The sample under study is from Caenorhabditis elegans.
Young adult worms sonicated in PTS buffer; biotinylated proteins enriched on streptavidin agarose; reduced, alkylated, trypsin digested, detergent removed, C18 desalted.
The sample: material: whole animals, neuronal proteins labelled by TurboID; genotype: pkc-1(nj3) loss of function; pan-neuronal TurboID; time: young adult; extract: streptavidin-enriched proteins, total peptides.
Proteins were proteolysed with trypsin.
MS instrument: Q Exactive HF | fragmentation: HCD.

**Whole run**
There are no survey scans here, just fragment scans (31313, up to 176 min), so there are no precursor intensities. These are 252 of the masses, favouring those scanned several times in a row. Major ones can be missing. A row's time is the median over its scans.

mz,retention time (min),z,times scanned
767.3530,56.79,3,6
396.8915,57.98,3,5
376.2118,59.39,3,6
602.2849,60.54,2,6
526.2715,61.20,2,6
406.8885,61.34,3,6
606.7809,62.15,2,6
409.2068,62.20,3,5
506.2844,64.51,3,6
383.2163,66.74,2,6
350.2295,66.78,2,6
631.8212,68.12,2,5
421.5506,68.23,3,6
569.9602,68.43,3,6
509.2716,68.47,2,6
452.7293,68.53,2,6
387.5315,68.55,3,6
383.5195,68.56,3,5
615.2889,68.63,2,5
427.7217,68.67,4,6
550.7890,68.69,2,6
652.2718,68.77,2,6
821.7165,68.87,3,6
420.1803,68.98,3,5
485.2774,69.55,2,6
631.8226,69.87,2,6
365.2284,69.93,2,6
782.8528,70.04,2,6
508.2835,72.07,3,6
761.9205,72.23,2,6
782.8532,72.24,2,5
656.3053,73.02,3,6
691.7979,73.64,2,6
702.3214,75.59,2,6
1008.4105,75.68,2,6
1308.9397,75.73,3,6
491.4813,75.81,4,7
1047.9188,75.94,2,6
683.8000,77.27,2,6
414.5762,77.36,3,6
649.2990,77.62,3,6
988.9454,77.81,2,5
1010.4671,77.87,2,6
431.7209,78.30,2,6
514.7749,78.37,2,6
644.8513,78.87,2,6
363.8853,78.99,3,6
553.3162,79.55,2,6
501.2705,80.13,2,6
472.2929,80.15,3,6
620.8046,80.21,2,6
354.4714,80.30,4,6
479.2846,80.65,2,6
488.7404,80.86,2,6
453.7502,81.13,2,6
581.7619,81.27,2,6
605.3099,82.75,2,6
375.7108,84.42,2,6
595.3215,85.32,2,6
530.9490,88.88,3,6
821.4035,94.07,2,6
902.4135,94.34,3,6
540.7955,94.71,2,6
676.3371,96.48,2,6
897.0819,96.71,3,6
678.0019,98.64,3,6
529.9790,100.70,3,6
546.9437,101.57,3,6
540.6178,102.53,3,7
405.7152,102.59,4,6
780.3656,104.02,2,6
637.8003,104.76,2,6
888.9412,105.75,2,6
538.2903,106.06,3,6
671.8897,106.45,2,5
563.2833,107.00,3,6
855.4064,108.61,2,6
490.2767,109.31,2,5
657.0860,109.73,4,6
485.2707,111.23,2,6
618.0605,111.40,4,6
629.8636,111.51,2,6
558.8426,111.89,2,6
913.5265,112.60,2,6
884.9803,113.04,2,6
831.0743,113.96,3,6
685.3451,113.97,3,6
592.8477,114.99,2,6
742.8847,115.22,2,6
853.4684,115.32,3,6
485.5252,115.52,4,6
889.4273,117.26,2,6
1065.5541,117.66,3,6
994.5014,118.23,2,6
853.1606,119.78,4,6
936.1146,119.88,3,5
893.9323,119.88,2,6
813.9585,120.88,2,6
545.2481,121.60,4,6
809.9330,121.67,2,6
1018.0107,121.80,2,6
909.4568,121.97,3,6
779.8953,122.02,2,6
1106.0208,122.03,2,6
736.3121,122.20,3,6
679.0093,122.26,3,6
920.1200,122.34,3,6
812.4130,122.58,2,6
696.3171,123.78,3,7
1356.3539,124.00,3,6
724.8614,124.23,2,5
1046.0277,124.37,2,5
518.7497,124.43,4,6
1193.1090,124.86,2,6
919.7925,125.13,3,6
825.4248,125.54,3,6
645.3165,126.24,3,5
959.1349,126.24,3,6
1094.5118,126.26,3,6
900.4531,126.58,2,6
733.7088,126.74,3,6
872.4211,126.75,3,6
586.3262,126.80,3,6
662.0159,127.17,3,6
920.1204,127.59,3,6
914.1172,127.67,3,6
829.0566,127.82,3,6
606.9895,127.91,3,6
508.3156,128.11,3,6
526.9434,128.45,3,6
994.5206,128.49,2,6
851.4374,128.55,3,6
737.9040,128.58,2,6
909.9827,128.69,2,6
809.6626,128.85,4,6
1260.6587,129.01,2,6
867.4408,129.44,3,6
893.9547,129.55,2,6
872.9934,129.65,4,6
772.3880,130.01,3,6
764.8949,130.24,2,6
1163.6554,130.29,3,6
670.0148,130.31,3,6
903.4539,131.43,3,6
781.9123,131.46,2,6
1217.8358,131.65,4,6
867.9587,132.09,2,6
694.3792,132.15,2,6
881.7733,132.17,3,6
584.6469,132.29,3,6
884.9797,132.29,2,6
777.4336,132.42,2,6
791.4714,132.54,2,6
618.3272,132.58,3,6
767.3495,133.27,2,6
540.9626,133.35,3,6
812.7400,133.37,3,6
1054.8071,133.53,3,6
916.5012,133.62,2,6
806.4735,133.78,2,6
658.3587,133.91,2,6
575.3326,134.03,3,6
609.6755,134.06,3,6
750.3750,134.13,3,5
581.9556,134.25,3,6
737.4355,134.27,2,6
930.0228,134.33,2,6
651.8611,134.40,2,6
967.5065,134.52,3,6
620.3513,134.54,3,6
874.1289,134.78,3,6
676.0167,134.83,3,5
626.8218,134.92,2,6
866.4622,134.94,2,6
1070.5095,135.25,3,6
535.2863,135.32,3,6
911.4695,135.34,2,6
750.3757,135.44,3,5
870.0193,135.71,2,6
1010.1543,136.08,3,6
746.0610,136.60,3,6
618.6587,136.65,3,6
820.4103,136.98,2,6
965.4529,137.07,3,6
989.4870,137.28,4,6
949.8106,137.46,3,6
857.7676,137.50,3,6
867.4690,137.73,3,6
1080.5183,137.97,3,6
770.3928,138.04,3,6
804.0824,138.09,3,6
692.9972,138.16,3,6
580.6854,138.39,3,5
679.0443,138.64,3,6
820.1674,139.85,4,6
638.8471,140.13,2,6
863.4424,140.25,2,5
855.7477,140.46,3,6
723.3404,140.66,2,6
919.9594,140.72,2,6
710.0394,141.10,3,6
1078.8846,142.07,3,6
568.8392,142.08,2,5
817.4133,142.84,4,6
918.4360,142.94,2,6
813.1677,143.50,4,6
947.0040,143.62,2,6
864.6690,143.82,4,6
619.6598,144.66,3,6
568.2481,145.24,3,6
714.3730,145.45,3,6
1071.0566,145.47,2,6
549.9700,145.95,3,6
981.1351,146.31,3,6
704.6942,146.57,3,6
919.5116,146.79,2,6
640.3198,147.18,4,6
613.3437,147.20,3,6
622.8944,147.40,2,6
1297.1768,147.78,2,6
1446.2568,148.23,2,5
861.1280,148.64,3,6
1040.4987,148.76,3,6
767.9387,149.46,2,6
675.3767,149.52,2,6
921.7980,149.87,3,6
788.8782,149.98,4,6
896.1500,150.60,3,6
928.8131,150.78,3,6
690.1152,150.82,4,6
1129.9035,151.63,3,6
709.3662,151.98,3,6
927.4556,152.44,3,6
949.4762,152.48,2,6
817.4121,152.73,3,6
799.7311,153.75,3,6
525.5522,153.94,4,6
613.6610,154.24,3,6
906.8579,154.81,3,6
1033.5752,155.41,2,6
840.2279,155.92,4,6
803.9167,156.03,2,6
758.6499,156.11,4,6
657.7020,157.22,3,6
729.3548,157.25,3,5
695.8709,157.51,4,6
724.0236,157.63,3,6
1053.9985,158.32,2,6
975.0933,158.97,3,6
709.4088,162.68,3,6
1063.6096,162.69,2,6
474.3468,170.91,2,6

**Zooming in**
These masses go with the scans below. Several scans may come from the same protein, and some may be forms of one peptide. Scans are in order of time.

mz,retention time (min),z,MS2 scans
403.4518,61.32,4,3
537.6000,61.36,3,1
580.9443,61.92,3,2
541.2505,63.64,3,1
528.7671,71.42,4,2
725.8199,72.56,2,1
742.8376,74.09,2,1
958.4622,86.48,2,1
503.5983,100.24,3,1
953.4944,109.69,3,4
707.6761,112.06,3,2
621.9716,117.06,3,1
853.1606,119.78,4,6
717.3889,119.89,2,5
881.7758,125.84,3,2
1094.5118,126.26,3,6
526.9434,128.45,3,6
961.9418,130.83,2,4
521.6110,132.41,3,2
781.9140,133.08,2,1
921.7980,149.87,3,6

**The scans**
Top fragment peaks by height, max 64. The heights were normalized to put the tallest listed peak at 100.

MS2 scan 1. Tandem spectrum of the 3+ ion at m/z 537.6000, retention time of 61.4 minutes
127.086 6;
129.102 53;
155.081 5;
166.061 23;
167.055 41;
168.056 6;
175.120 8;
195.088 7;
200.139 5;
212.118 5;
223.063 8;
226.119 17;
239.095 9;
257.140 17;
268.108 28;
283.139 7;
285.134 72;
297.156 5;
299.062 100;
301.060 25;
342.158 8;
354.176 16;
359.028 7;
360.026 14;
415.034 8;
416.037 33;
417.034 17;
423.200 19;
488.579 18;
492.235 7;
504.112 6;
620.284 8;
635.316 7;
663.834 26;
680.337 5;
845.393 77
Peak labels: y1 +R at 175.120 | y5 at 620.284 | y7 +PQ at 845.393 | y7(2+) at 423.200 | y11(2+) at 635.316 | y12(2+) +G at 663.834 | y13(3+) +H at 488.579 | b2 +FH at 285.134 | b3 +G at 342.158 | a2 at 257.140 | int GPQ at 283.139 | int PQA at 297.156 | int PQQ at 354.176
Putative IDs:
1. FHGPQAKPQQEMGR: fairly confident, 90%
Source protein: Rab GDP dissociation inhibitor (gdi-1, Q2V4S2)

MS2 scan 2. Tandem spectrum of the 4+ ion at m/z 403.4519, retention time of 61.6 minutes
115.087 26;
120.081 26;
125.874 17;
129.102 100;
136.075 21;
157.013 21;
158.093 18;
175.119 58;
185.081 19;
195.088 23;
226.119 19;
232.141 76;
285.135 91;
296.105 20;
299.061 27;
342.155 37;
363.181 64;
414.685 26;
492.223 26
Same neutral mass as scan 1, at another charge and at about the same time. Shared peaks include that scan's b2, b3 and y1.
Peak labels: y1 +R at 175.119 | y2 +G at 232.141 | y3 +M at 363.181 | y4 +E at 492.223 | b2 +FH at 285.135 | b3 +G at 342.155 | y1-NH3 at 158.093 | y7-NH3(2+) at 414.685 | int HG at 195.088 | int PQ at 226.119 | immonium F at 120.081
Putative IDs:
1. FHGPQAKPQQEMGR: fairly confident, 90%
Source protein: Rab GDP dissociation inhibitor (gdi-1, Q2V4S2)

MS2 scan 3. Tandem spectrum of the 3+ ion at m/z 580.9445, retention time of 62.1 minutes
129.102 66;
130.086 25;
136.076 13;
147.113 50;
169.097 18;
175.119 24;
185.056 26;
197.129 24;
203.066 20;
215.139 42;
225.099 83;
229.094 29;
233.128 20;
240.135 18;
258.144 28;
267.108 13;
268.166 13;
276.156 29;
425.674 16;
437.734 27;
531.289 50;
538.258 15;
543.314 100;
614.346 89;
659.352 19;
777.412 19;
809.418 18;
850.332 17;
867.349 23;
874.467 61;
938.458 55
Peak labels: y1 +K at 147.113 | y2 +E at 276.156 | y5 +PAV at 543.314 | y6 +A at 614.346 | y7 +Y at 777.412 | y8 +P at 874.467 | y8(2+) at 437.734 | b7 at 867.349 | y1-H2O at 129.102 | y1-NH3 at 130.086 | y2-H2O at 258.144 | b7-NH3 at 850.332 | b7-NH3(2+) at 425.674 | a2 at 203.066 | int AP at 169.097 | int APA at 240.135 | int EH at 267.108 | int PAV at 268.166 | immonium Y at 136.076
Putative IDs:
1. DDEHKNQPYAPAVEK: fairly confident, 90%
Source protein: Rab GDP dissociation inhibitor (gdi-1, Q2V4S2)

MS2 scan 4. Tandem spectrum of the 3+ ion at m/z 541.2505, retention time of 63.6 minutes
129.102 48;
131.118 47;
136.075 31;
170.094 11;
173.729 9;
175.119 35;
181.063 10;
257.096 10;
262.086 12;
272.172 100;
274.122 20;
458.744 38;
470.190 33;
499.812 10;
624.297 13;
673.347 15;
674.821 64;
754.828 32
Peak labels: y1 +R at 175.119 | y7(2+) at 458.744 | y10(2+) +SED at 624.297 | y11(2+) +T at 674.821 | y12(2+) +C(+57.02) at 754.828 | b2 +LC(+57.02) at 274.122 | int C(+57.02)T at 262.086 | immonium Y at 136.075
Putative IDs:
1. LC(+57.02)TSEDYADVHRR: fairly confident, 90%
Source protein: Mitochondrial import receptor subunit tomm-70 (tomm-70, Q02335)

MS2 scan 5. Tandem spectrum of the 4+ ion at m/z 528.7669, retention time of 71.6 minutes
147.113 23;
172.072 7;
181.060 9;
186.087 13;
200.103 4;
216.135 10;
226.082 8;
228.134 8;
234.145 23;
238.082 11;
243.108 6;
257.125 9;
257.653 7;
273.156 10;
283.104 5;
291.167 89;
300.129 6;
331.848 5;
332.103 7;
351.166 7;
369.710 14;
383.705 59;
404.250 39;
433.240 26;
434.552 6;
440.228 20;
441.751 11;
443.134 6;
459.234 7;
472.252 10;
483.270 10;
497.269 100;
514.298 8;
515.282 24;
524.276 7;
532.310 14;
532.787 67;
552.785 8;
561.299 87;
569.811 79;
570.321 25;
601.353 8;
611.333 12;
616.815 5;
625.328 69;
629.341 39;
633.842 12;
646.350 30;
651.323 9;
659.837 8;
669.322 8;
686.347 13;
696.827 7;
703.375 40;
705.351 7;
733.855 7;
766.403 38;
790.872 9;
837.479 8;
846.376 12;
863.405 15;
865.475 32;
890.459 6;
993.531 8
Peak labels: y1 +K at 147.113 | y2 +S at 234.145 | y3 +G at 291.167 | y4 +I at 404.250 | y5 +Q at 532.310 | y6 +N at 646.350 | y7 +G at 703.375 | y8 +C(+57.02) at 863.405 | b5 at 629.341 | b6 +H at 766.403 | b6(2+) at 383.705 | b7 +V at 865.475 | b7(2+) at 433.240 | b8 +Q at 993.531 | b8(2+) at 497.269 | b8(3+) at 331.848 | b9(2+) +A at 532.787 | b10(2+) +G at 561.299 | b11(2+) +Q at 625.328 | b13(2+) +C(+57.02)G at 733.855 | b14(2+) +N at 790.872 | y2-H2O at 216.135 | y3-H2O at 273.156 | y5-H2O at 514.298 | y5-NH3 at 515.282 | y5-H2O(2+) at 257.653 | y7-NH3 at 686.347 | y8-NH3 at 846.376 | b5-H2O at 611.333 | b9-NH3(2+) at 524.276 | b10-NH3(2+) at 552.785 | b11-NH3(2+) at 616.815 | b12-NH3(2+) at 696.827 | a5 at 601.353 | a7 at 837.479 | int GN at 172.072 | int GQ at 186.087 | int QA at 200.103 | int VQ at 228.134 | int NQ at 243.108 | int QAG at 257.125 | int GNQ at 300.129 | int C(+57.02)GN at 332.103
Putative IDs:
1. MREIVHVQAGQC(+57.02)GNQIGSK: confident, 99%
Source protein: Tubulin beta-2 chain (tbb-2, P52275)

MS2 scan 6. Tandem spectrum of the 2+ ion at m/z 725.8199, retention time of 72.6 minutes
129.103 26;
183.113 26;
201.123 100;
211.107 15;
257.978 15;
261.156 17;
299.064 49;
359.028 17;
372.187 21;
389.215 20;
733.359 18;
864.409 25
Peak labels: y2 +NK at 261.156 | y3 +Q at 389.215 | y6 +MNV at 733.359 | y7 +M at 864.409 | y1-H2O at 129.103 | y3-NH3 at 372.187 | b2-H2O at 211.107 | a2 at 201.123
Putative IDs:
1. EVDDQMMNVQNK: fairly confident, 90%
Source protein: a variant or close relative of Tubulin beta-2 chain (tbb-2, P52275)

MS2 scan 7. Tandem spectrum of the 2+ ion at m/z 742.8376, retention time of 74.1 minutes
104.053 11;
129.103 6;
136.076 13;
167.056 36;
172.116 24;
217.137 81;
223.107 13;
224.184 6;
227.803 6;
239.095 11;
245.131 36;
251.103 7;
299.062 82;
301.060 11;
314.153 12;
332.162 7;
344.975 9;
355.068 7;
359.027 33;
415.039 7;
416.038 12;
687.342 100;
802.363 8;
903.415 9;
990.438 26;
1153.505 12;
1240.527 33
Peak labels: y6 at 687.342 | y7 +D at 802.363 | y8 +T at 903.415 | y9 +S at 990.438 | y10 +Y at 1153.505 | y11 +S at 1240.527 | b2 +ML at 245.131 | b3 +S at 332.162 | b3-H2O at 314.153 | a2 at 217.137 | int SY-CO at 223.107 | int SY at 251.103 | immonium M at 104.053 | immonium Y at 136.076
Putative IDs:
1. MLSYSTDPNEATR: confident, 99%
Source protein: Mitochondrial import receptor subunit tomm-70 (tomm-70, Q02335)

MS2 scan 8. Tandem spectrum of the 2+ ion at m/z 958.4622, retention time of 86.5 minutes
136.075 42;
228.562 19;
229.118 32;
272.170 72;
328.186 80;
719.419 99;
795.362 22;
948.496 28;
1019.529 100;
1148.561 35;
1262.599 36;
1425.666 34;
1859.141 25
Peak labels: y2 +PR at 272.170 | y6 at 719.419 | y8 +NN(+0.98) at 948.496 | y9 +A at 1019.529 | y10 +E at 1148.561 | y11 +N at 1262.599 | y12 +Y at 1425.666 | b2 +ID at 229.118 | b3 +V at 328.186 | immonium Y at 136.075
Putative IDs:
1. IDVYYNEANN(+0.98)GKYVPR: confident, 99%
Source protein: Tubulin beta-2 chain (tbb-2, P52275)

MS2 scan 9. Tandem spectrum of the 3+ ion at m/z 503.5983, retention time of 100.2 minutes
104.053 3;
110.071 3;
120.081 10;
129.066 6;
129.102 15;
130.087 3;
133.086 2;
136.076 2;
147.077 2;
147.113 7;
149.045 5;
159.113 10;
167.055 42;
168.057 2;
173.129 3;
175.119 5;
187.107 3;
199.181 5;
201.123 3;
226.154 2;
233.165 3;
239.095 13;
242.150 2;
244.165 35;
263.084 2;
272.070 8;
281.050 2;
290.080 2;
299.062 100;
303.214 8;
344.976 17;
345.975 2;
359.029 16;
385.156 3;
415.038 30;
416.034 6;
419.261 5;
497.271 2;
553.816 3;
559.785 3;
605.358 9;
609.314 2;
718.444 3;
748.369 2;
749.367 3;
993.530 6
Peak labels: y1 +K at 147.113 | y4 +SGK at 419.261 | y6 +SV at 605.358 | y7 +L at 718.444 | y10 +SGM at 993.530 | y10(2+) at 497.271 | y11(2+) +I at 553.816 | b2 +EC(+57.02) at 290.080 | y1-H2O at 129.102 | y1-NH3 at 130.087 | b2-H2O at 272.070 | b3-H2O at 385.156 | immonium M at 104.053
Putative IDs:
1. EC(+57.02)IISGMLSVSGKK: fairly confident, 90%
Source protein: Rab GDP dissociation inhibitor (gdi-1, Q2V4S2)

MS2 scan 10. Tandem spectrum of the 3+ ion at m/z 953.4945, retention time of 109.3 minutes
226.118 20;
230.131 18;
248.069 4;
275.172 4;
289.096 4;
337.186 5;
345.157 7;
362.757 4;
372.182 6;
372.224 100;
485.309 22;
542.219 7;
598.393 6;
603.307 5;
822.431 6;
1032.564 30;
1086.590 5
Peak labels: y2 +QK at 275.172 | y3 +P at 372.224 | y4 +I at 485.309 | y5 +I at 598.393 | y9 at 1086.590 | b3 +AIC(+57.02) at 345.157 | b7 at 822.431 | b9 +PI at 1032.564 | int PQ at 226.118 | int SC(+57.02) at 248.069 | int C(+57.02)Q at 289.096 | int PNTND at 542.219
Putative IDs:
1. AIC(+57.02)LLNHPIPNTNDAQSC(+57.02)QIIIPQK: fairly confident, 90%
Source protein: Rab GDP dissociation inhibitor (gdi-1, Q2V4S2)

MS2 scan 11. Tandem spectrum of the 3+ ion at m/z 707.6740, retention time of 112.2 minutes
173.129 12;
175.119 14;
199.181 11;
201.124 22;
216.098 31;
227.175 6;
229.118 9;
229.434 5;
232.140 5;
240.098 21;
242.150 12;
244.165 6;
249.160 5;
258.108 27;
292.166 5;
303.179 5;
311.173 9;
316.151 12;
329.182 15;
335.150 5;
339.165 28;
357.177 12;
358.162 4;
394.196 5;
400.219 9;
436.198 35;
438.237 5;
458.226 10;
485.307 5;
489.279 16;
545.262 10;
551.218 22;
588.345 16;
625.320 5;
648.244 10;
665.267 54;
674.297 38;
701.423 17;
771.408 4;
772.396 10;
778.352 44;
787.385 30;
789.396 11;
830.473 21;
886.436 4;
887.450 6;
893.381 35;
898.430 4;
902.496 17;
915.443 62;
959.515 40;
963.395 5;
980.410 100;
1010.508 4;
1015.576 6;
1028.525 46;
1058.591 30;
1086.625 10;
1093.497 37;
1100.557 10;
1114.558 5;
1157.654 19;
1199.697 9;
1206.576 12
Peak labels: y1 +R at 175.119 | y2 +C(+57.02) at 335.150 | y3 +T at 436.198 | y5 +ND at 665.267 | y6 +L at 778.352 | y7 +D at 893.381 | y8 +S at 980.410 | y9 +L at 1093.497 | y10 +L at 1206.576 | b5 at 545.262 | b6 +E at 674.297 | b7 +L at 787.385 | b7(2+) at 394.196 | b8 +Q at 915.443 | b8(2+) at 458.226 | b9 +L at 1028.525 | y5-NH3 at 648.244 | b9-H2O at 1010.508 | a8 at 887.450 | int LS-CO at 173.129 | int LL-CO at 199.181 | int LS at 201.124 | int LL at 227.175 | int DL at 229.118 | int LQ at 242.150 | int LSD at 316.151 | int DEL at 358.162
Putative IDs:
1. KETADELQLLSDLNDTC(+57.02)R: confident, 99%
Source protein: TOM1-like protein 2 (tmyb-1, Q95QX5)

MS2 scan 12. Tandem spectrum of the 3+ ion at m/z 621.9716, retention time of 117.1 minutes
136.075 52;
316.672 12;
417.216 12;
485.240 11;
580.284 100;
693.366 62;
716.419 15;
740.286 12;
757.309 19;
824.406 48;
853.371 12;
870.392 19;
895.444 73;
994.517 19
Peak labels: y3 +QNR at 417.216 | y4 +Y at 580.284 | y5 +L at 693.366 | y6 +M at 824.406 | y7 +A at 895.444 | y8 +V at 994.517 | b8 at 757.309 | b9 +I at 870.392 | b8-NH3 at 740.286 | b9-NH3 at 853.371 | immonium Y at 136.075
Putative IDs:
1. AGPNSSDQIVAMLYQNR: fairly confident, 90%
Source protein: Mitochondrial import receptor subunit tomm-70 (tomm-70, Q02335)

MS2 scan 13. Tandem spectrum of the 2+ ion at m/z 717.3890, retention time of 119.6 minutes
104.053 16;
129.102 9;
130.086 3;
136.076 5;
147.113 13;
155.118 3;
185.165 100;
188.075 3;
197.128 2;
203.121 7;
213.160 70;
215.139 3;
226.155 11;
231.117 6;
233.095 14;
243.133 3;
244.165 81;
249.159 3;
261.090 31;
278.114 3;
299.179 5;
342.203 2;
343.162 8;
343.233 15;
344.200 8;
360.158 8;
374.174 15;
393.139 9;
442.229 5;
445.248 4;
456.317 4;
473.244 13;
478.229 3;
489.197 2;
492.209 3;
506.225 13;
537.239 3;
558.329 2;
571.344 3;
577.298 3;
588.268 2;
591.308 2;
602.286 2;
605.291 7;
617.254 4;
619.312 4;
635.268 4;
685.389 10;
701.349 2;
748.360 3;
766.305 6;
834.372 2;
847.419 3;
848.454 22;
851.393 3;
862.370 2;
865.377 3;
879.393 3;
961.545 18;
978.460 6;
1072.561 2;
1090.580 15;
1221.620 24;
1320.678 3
Peak labels: y1 +K at 147.113 | y2 +P at 244.165 | y3 +V at 343.233 | y4 +I at 456.317 | y5 +D at 571.344 | y6 +N at 685.389 | y7 +Y at 848.454 | y8 +L at 961.545 | y9 +E at 1090.580 | y10 +M at 1221.620 | y11 +V at 1320.678 | b2 +IV at 213.160 | b3 +M at 344.200 | b4 +E at 473.244 | b8 at 978.460 | y1-H2O at 129.102 | y1-NH3 at 130.086 | y2-H2O at 226.155 | y9-H2O at 1072.561 | a2 at 185.165 | a4 at 445.248 | int VP at 197.128 | int VM-CO at 203.121 | int EL-CO at 215.139 | int VM at 231.117 | int ME-CO at 233.095 | int EL at 243.133 | int ME at 261.090 | int YN at 278.114 | int NDI at 343.162 | int VME at 360.158 | int MEL at 374.174 | int YND at 393.139 | int NDIV at 442.229 | int LYND at 506.225 | int MELY at 537.239 | immonium M at 104.053 | immonium Y at 136.076
Putative IDs:
1. IVMELYNDIVPK: confident, 99%
Source protein: Peptidyl-prolyl cis-trans isomerase 7 (cyn-7, P52015) (or a close relative)

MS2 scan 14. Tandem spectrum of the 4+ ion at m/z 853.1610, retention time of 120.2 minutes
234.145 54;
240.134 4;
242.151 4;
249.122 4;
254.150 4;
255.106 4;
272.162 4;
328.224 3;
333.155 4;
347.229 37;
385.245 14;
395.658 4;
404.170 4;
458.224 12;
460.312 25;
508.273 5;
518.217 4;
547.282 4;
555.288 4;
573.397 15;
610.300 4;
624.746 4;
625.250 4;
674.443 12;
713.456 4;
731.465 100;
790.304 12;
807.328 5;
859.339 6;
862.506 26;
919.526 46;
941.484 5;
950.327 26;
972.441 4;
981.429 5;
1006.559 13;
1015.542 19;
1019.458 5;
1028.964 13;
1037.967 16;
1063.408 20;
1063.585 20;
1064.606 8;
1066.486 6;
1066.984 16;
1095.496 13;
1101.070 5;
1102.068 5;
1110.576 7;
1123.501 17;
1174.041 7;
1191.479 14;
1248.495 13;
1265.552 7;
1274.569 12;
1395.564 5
Peak labels: y2 +SK at 234.145 | y3 +I at 347.229 | y4 +L at 460.312 | y5 +L at 573.397 | y6 +T at 674.443 | y7 +G at 731.465 | y8 +M at 862.506 | y9 +G at 919.526 | y10 +S at 1006.559 | y11 +G at 1063.585 | b4 at 458.224 | b7 +GC(+57.02)D at 790.304 | b7(2+) at 395.658 | b8 +C(+57.02) at 950.327 | b9 +L at 1063.408 | b10 +Q at 1191.479 | b11 +G at 1248.495 | b11(2+) at 624.746 | b12 +F at 1395.564 | b17(2+) at 981.429 | b18(2+) +L at 1037.967 | b19(2+) +G at 1066.486 | b21(2+) +GG at 1123.501 | b25(2+) at 1274.569 | y7-H2O at 713.456 | y23-H2O(2+) at 1101.070 | b2-H2O at 240.134 | b5-H2O(2+) at 249.122 | b18-H2O(2+) at 1028.964 | b25-H2O(2+) at 1265.552 | int LQ at 242.151 | int GTL-H2O at 254.150 | int GTL at 272.162 | int TLL at 328.224 | int QGF at 333.155 | int GTLL at 385.245 | b11(2+) isotope at 625.250
Putative IDs:
1. KEAEGC(+57.02)DC(+57.02)LQGFQLTHSLGGGTGSGMGTLLISK: confident, 99%
Source protein: Tubulin beta-2 chain (tbb-2, P52275)

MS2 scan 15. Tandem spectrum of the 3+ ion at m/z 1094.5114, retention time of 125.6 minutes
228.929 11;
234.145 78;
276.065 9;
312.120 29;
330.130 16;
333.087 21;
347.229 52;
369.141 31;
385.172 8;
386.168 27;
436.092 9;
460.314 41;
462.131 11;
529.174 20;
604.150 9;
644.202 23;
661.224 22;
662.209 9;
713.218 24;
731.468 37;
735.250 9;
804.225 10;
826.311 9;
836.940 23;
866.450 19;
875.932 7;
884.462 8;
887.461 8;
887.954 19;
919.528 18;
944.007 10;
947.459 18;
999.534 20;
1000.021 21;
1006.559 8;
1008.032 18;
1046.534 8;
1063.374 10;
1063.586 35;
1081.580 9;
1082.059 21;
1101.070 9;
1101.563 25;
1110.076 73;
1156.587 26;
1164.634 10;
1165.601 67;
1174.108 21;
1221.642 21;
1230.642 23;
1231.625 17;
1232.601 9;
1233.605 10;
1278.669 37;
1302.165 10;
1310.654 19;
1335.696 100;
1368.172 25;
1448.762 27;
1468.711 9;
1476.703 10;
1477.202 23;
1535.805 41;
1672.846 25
Relative to scan 14, the neutral mass is about 128.10 Da lighter. Shared peaks include that scan's y2, y3, y4, y7, y9, y10 and y11. Moved by the same mass: that scan's b4 to 330.130 (b3 here), b7 to 662.209 (b6 here), b10 to 1063.374 (b9 here).
Peak labels: y2 +SK at 234.145 | y3 +I at 347.229 | y4 +L at 460.314 | y7 +GTL at 731.468 | y9 +GM at 919.528 | y10 +S at 1006.559 | y11 +G at 1063.586 | y12 +T at 1164.634 | y13 +G at 1221.642 | y14 +G at 1278.669 | y15 +G at 1335.696 | y16 +L at 1448.762 | y17 +S at 1535.805 | y18 +H at 1672.846 | y18(2+) at 836.940 | y19(2+) +T at 887.461 | y20(2+) +L at 944.007 | y21(2+) +Q at 1008.032 | y22(2+) +F at 1081.580 | y23(2+) +G at 1110.076 | y24(2+) +Q at 1174.108 | y25(2+) +L at 1230.642 | y26(2+) +C(+57.02) at 1310.654 | y27(2+) +D at 1368.172 | y29(2+) +GC(+57.02) at 1476.703 | b3 +EAE at 330.130 | b6 +GC(+57.02)D at 662.209 | b9 +C(+57.02)LQ at 1063.374 | y21-NH3(2+) at 999.534 | y23-H2O(2+) at 1101.070 | y23-NH3(2+) at 1101.563 | y24-NH3(2+) at 1165.601 | y26-NH3(2+) at 1302.165 | b3-H2O at 312.120 | b4-H2O at 369.141 | b5-H2O at 529.174 | b6-H2O at 644.202 | b7-H2O at 804.225 | int C(+57.02)D at 276.065 | int GC(+57.02)D at 333.087 | int C(+57.02)DC(+57.02) at 436.092 | int EGC(+57.02)D at 462.131 | y29(2+) isotope at 1477.202
Putative IDs:
1. EAEGC(+57.02)DC(+57.02)LQGFQLTHSLGGGTGSGMGTLLISK: confident, 99%
Source protein: Tubulin beta-2 chain (tbb-2, P52275)

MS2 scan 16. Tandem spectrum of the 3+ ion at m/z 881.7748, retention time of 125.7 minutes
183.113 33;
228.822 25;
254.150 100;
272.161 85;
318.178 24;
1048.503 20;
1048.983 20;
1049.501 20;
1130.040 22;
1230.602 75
Peak labels: y3 +NGK at 318.178 | y11 at 1230.602 | y19(2+) at 1048.503 | y20(2+) +Y at 1130.040 | b3 +LSA at 272.161 | b2-H2O at 183.113 | b3-H2O at 254.150
Putative IDs:
1. LSAIYGGTYMLDKPVDEIVMENGK: tentative, 60%
2. something unlisted: tentative, 40%
Source protein: Rab GDP dissociation inhibitor (gdi-1, Q2V4S2), if the peptide is right

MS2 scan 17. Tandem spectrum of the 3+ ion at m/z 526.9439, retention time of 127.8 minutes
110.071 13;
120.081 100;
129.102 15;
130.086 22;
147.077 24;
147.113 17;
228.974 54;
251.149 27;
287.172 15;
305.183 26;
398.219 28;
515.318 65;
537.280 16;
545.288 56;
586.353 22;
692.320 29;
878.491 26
Peak labels: y1 +K at 147.113 | y3 +SA at 305.183 | y5 +PL at 515.318 | y6 +A at 586.353 | b2 +LH at 251.149 | b3 +F at 398.219 | b4 +F at 545.288 | b5 +M(+15.99) at 692.320 | y1-H2O at 129.102 | y1-NH3 at 130.086 | y3-H2O at 287.172 | immonium H at 110.071 | immonium F at 120.081
Putative IDs:
1. LHFFM(+15.99)PGFAPLSAK: confident, 99%
Source protein: Tubulin beta-2 chain (tbb-2, P52275)

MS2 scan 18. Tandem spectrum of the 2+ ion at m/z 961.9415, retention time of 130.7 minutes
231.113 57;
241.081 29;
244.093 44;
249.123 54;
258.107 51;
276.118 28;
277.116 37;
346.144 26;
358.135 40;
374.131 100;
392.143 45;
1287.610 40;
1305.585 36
Peak labels: y2 +QE at 276.118 | b2 +EF at 277.116 | b3 +D at 392.143 | b11 at 1305.585 | y2-H2O at 258.107 | b3-H2O at 374.131 | b11-H2O at 1287.610 | a2 at 249.123 | int DQ at 244.093 | int NDQ at 358.135
Putative IDs:
1. EFDFTNITHLSLNDQE: fairly confident, 90%
Source protein: Rab GDP dissociation inhibitor (gdi-1, Q2V4S2)

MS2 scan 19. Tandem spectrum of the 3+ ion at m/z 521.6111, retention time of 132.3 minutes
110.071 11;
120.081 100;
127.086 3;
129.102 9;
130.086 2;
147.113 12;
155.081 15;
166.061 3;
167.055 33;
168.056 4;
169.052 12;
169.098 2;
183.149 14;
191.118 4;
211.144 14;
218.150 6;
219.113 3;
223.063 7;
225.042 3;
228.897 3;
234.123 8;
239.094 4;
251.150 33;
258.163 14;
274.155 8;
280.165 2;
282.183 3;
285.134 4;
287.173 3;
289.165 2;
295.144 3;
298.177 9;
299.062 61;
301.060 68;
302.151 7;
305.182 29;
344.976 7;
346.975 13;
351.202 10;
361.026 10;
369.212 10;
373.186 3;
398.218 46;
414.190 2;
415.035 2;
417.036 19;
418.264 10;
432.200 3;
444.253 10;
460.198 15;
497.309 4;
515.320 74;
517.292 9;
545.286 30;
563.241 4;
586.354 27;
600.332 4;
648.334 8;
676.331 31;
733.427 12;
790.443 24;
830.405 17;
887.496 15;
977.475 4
Relative to scan 17, this peptide measures about 16.00 Da lighter. Recurring here: scan 17's b2, b3, b4, y1, y3, y5 and y6. Moved by the same mass: scan 17's b5 to 676.331.
Peak labels: y1 +K at 147.113 | y2 +A at 218.150 | y3 +S at 305.182 | y4 +L at 418.264 | y5 +P at 515.320 | y5(2+) at 258.163 | y6 +A at 586.354 | y7 +F at 733.427 | y8 +G at 790.443 | y9 +P at 887.496 | y9(2+) at 444.253 | b2 +LH at 251.150 | b3 +F at 398.218 | b4 +F at 545.286 | b5 +M at 676.331 | b7 +PG at 830.405 | b8 +F at 977.475 | y1-H2O at 129.102 | y1-NH3 at 130.086 | y3-H2O at 287.173 | y5-H2O at 497.309 | y12-NH3(2+) at 648.334 | a4 at 517.292 | int PG-CO at 127.086 | int PG at 155.081 | int AP at 169.098 | int PL-CO at 183.149 | int FA-CO at 191.118 | int PL at 211.144 | int FA at 219.113 | int PLS-H2O at 280.165 | int APL at 282.183 | int HF at 285.134 | int FF at 295.144 | int PLS at 298.177 | int PGF at 302.151 | int APLS at 369.212 | int PGFA at 373.186 | int HFF at 432.200 | int HFFM at 563.241 | immonium H at 110.071 | immonium F at 120.081
Putative IDs:
1. LHFFMPGFAPLSAK: confident, 99%
Source protein: Tubulin beta-2 chain (tbb-2, P52275)

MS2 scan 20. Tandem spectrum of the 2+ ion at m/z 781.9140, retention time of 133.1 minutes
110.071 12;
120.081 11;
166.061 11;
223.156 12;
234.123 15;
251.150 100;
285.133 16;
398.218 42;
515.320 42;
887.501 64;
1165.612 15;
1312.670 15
Same neutral mass as scan 19, at another charge. The peaks in common include scan 19's b2, b3, y5 and y9.
Peak labels: y5 at 515.320 | y9 at 887.501 | y11 +FM at 1165.612 | y12 +F at 1312.670 | b2 +LH at 251.150 | b3 +F at 398.218 | a2 at 223.156 | int HF at 285.133 | immonium H at 110.071 | immonium F at 120.081
Putative IDs:
1. LHFFMPGFAPLSAK: fairly confident, 90%
Source protein: Tubulin beta-2 chain (tbb-2, P52275)

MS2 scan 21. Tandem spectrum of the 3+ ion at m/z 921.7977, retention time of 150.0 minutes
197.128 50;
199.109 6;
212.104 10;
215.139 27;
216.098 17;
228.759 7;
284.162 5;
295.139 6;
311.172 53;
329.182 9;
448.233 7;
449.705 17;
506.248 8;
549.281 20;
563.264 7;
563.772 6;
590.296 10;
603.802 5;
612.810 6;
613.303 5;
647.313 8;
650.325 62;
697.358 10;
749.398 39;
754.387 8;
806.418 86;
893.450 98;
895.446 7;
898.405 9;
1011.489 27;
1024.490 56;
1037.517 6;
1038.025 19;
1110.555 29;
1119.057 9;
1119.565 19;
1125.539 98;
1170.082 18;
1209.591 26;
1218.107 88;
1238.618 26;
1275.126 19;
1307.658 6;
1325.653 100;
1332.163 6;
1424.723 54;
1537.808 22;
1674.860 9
Peak labels: y3 +C(+57.02)LR at 448.233 | y4 +T at 549.281 | y5 +T at 650.325 | y6 +V at 749.398 | y7 +G at 806.418 | y8 +S at 893.450 | y9 +M at 1024.490 | y10 +T at 1125.539 | y11 +L at 1238.618 | y12 +S at 1325.653 | y13 +V at 1424.723 | y14 +L at 1537.808 | y15 +H at 1674.860 | y19(2+) at 1037.517 | y20(2+) +Y at 1119.057 | y22(2+) +PT at 1218.107 | y23(2+) +N at 1275.126 | b2 +LT at 215.139 | b3 +N at 329.182 | y22-NH3(2+) at 1209.591 | b2-H2O at 197.128 | b3-H2O at 311.172 | b14-H2O(2+) at 754.387 | int PT at 199.109 | int NP at 212.104 | int TN at 216.098 | y20(2+) isotope at 1119.565
Putative IDs:
1. LTNPTYGDLNHLVSLTMSGVTTC(+57.02)LR: confident, 99%
Source protein: Tubulin beta-2 chain (tbb-2, P52275)

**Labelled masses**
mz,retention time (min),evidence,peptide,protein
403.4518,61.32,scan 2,FHGPQAKPQQEMGR,gdi-1
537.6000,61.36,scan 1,FHGPQAKPQQEMGR,gdi-1
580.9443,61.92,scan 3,DDEHKNQPYAPAVEK,gdi-1
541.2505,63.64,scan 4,LC(+57.02)TSEDYADVHRR,tomm-70
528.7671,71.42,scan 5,MREIVHVQAGQC(+57.02)GNQIGSK,tbb-2
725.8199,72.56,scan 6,EVDDQMMNVQNK,a variant or close relative of tbb-2
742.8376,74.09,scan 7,MLSYSTDPNEATR,tomm-70
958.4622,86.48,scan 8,IDVYYNEANN(+0.98)GKYVPR,tbb-2
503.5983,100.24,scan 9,EC(+57.02)IISGMLSVSGKK,gdi-1
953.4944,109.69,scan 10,AIC(+57.02)LLNHPIPNTNDAQSC(+57.02)QIIIPQK,gdi-1
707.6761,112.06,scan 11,KETADELQLLSDLNDTC(+57.02)R,tmyb-1
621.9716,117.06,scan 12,AGPNSSDQIVAMLYQNR,tomm-70
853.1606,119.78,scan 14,KEAEGC(+57.02)DC(+57.02)LQGFQLTHSLGGGTGSGMGTLLISK,tbb-2
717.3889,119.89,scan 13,IVMELYNDIVPK,cyn-7 (or a close relative)
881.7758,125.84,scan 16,LSAIYGGTYMLDKPVDEIVMENGK (uncertain),"gdi-1, if the peptide is right"
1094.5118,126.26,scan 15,EAEGC(+57.02)DC(+57.02)LQGFQLTHSLGGGTGSGMGTLLISK,tbb-2
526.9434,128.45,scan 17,LHFFM(+15.99)PGFAPLSAK,tbb-2
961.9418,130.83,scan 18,EFDFTNITHLSLNDQE,gdi-1
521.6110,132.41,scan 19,LHFFMPGFAPLSAK,tbb-2
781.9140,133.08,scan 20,LHFFMPGFAPLSAK,tbb-2
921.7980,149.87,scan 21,LTNPTYGDLNHLVSLTMSGVTTC(+57.02)LR,tbb-2

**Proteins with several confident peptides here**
- Scans 1, 2, 3, 9, 10 and 18: 5 peptides of Rab GDP dissociation inhibitor (gdi-1, Q2V4S2). These scans cover residues 16-29, 56-69, 195-209, 301-325 and 444-459 of its 459 residues. Scan 16 may belong here too.
- Scans 4, 7 and 12: 3 peptides of Mitochondrial import receptor subunit tomm-70 (tomm-70, Q02335). These scans cover residues 74-90, 260-272 and 406-418 of its 569 residues.
- Scans 5, 6, 8, 14, 15, 17, 19, 20 and 21: 7 peptides of Tubulin beta-2 chain (tbb-2, P52275) or of its close relatives.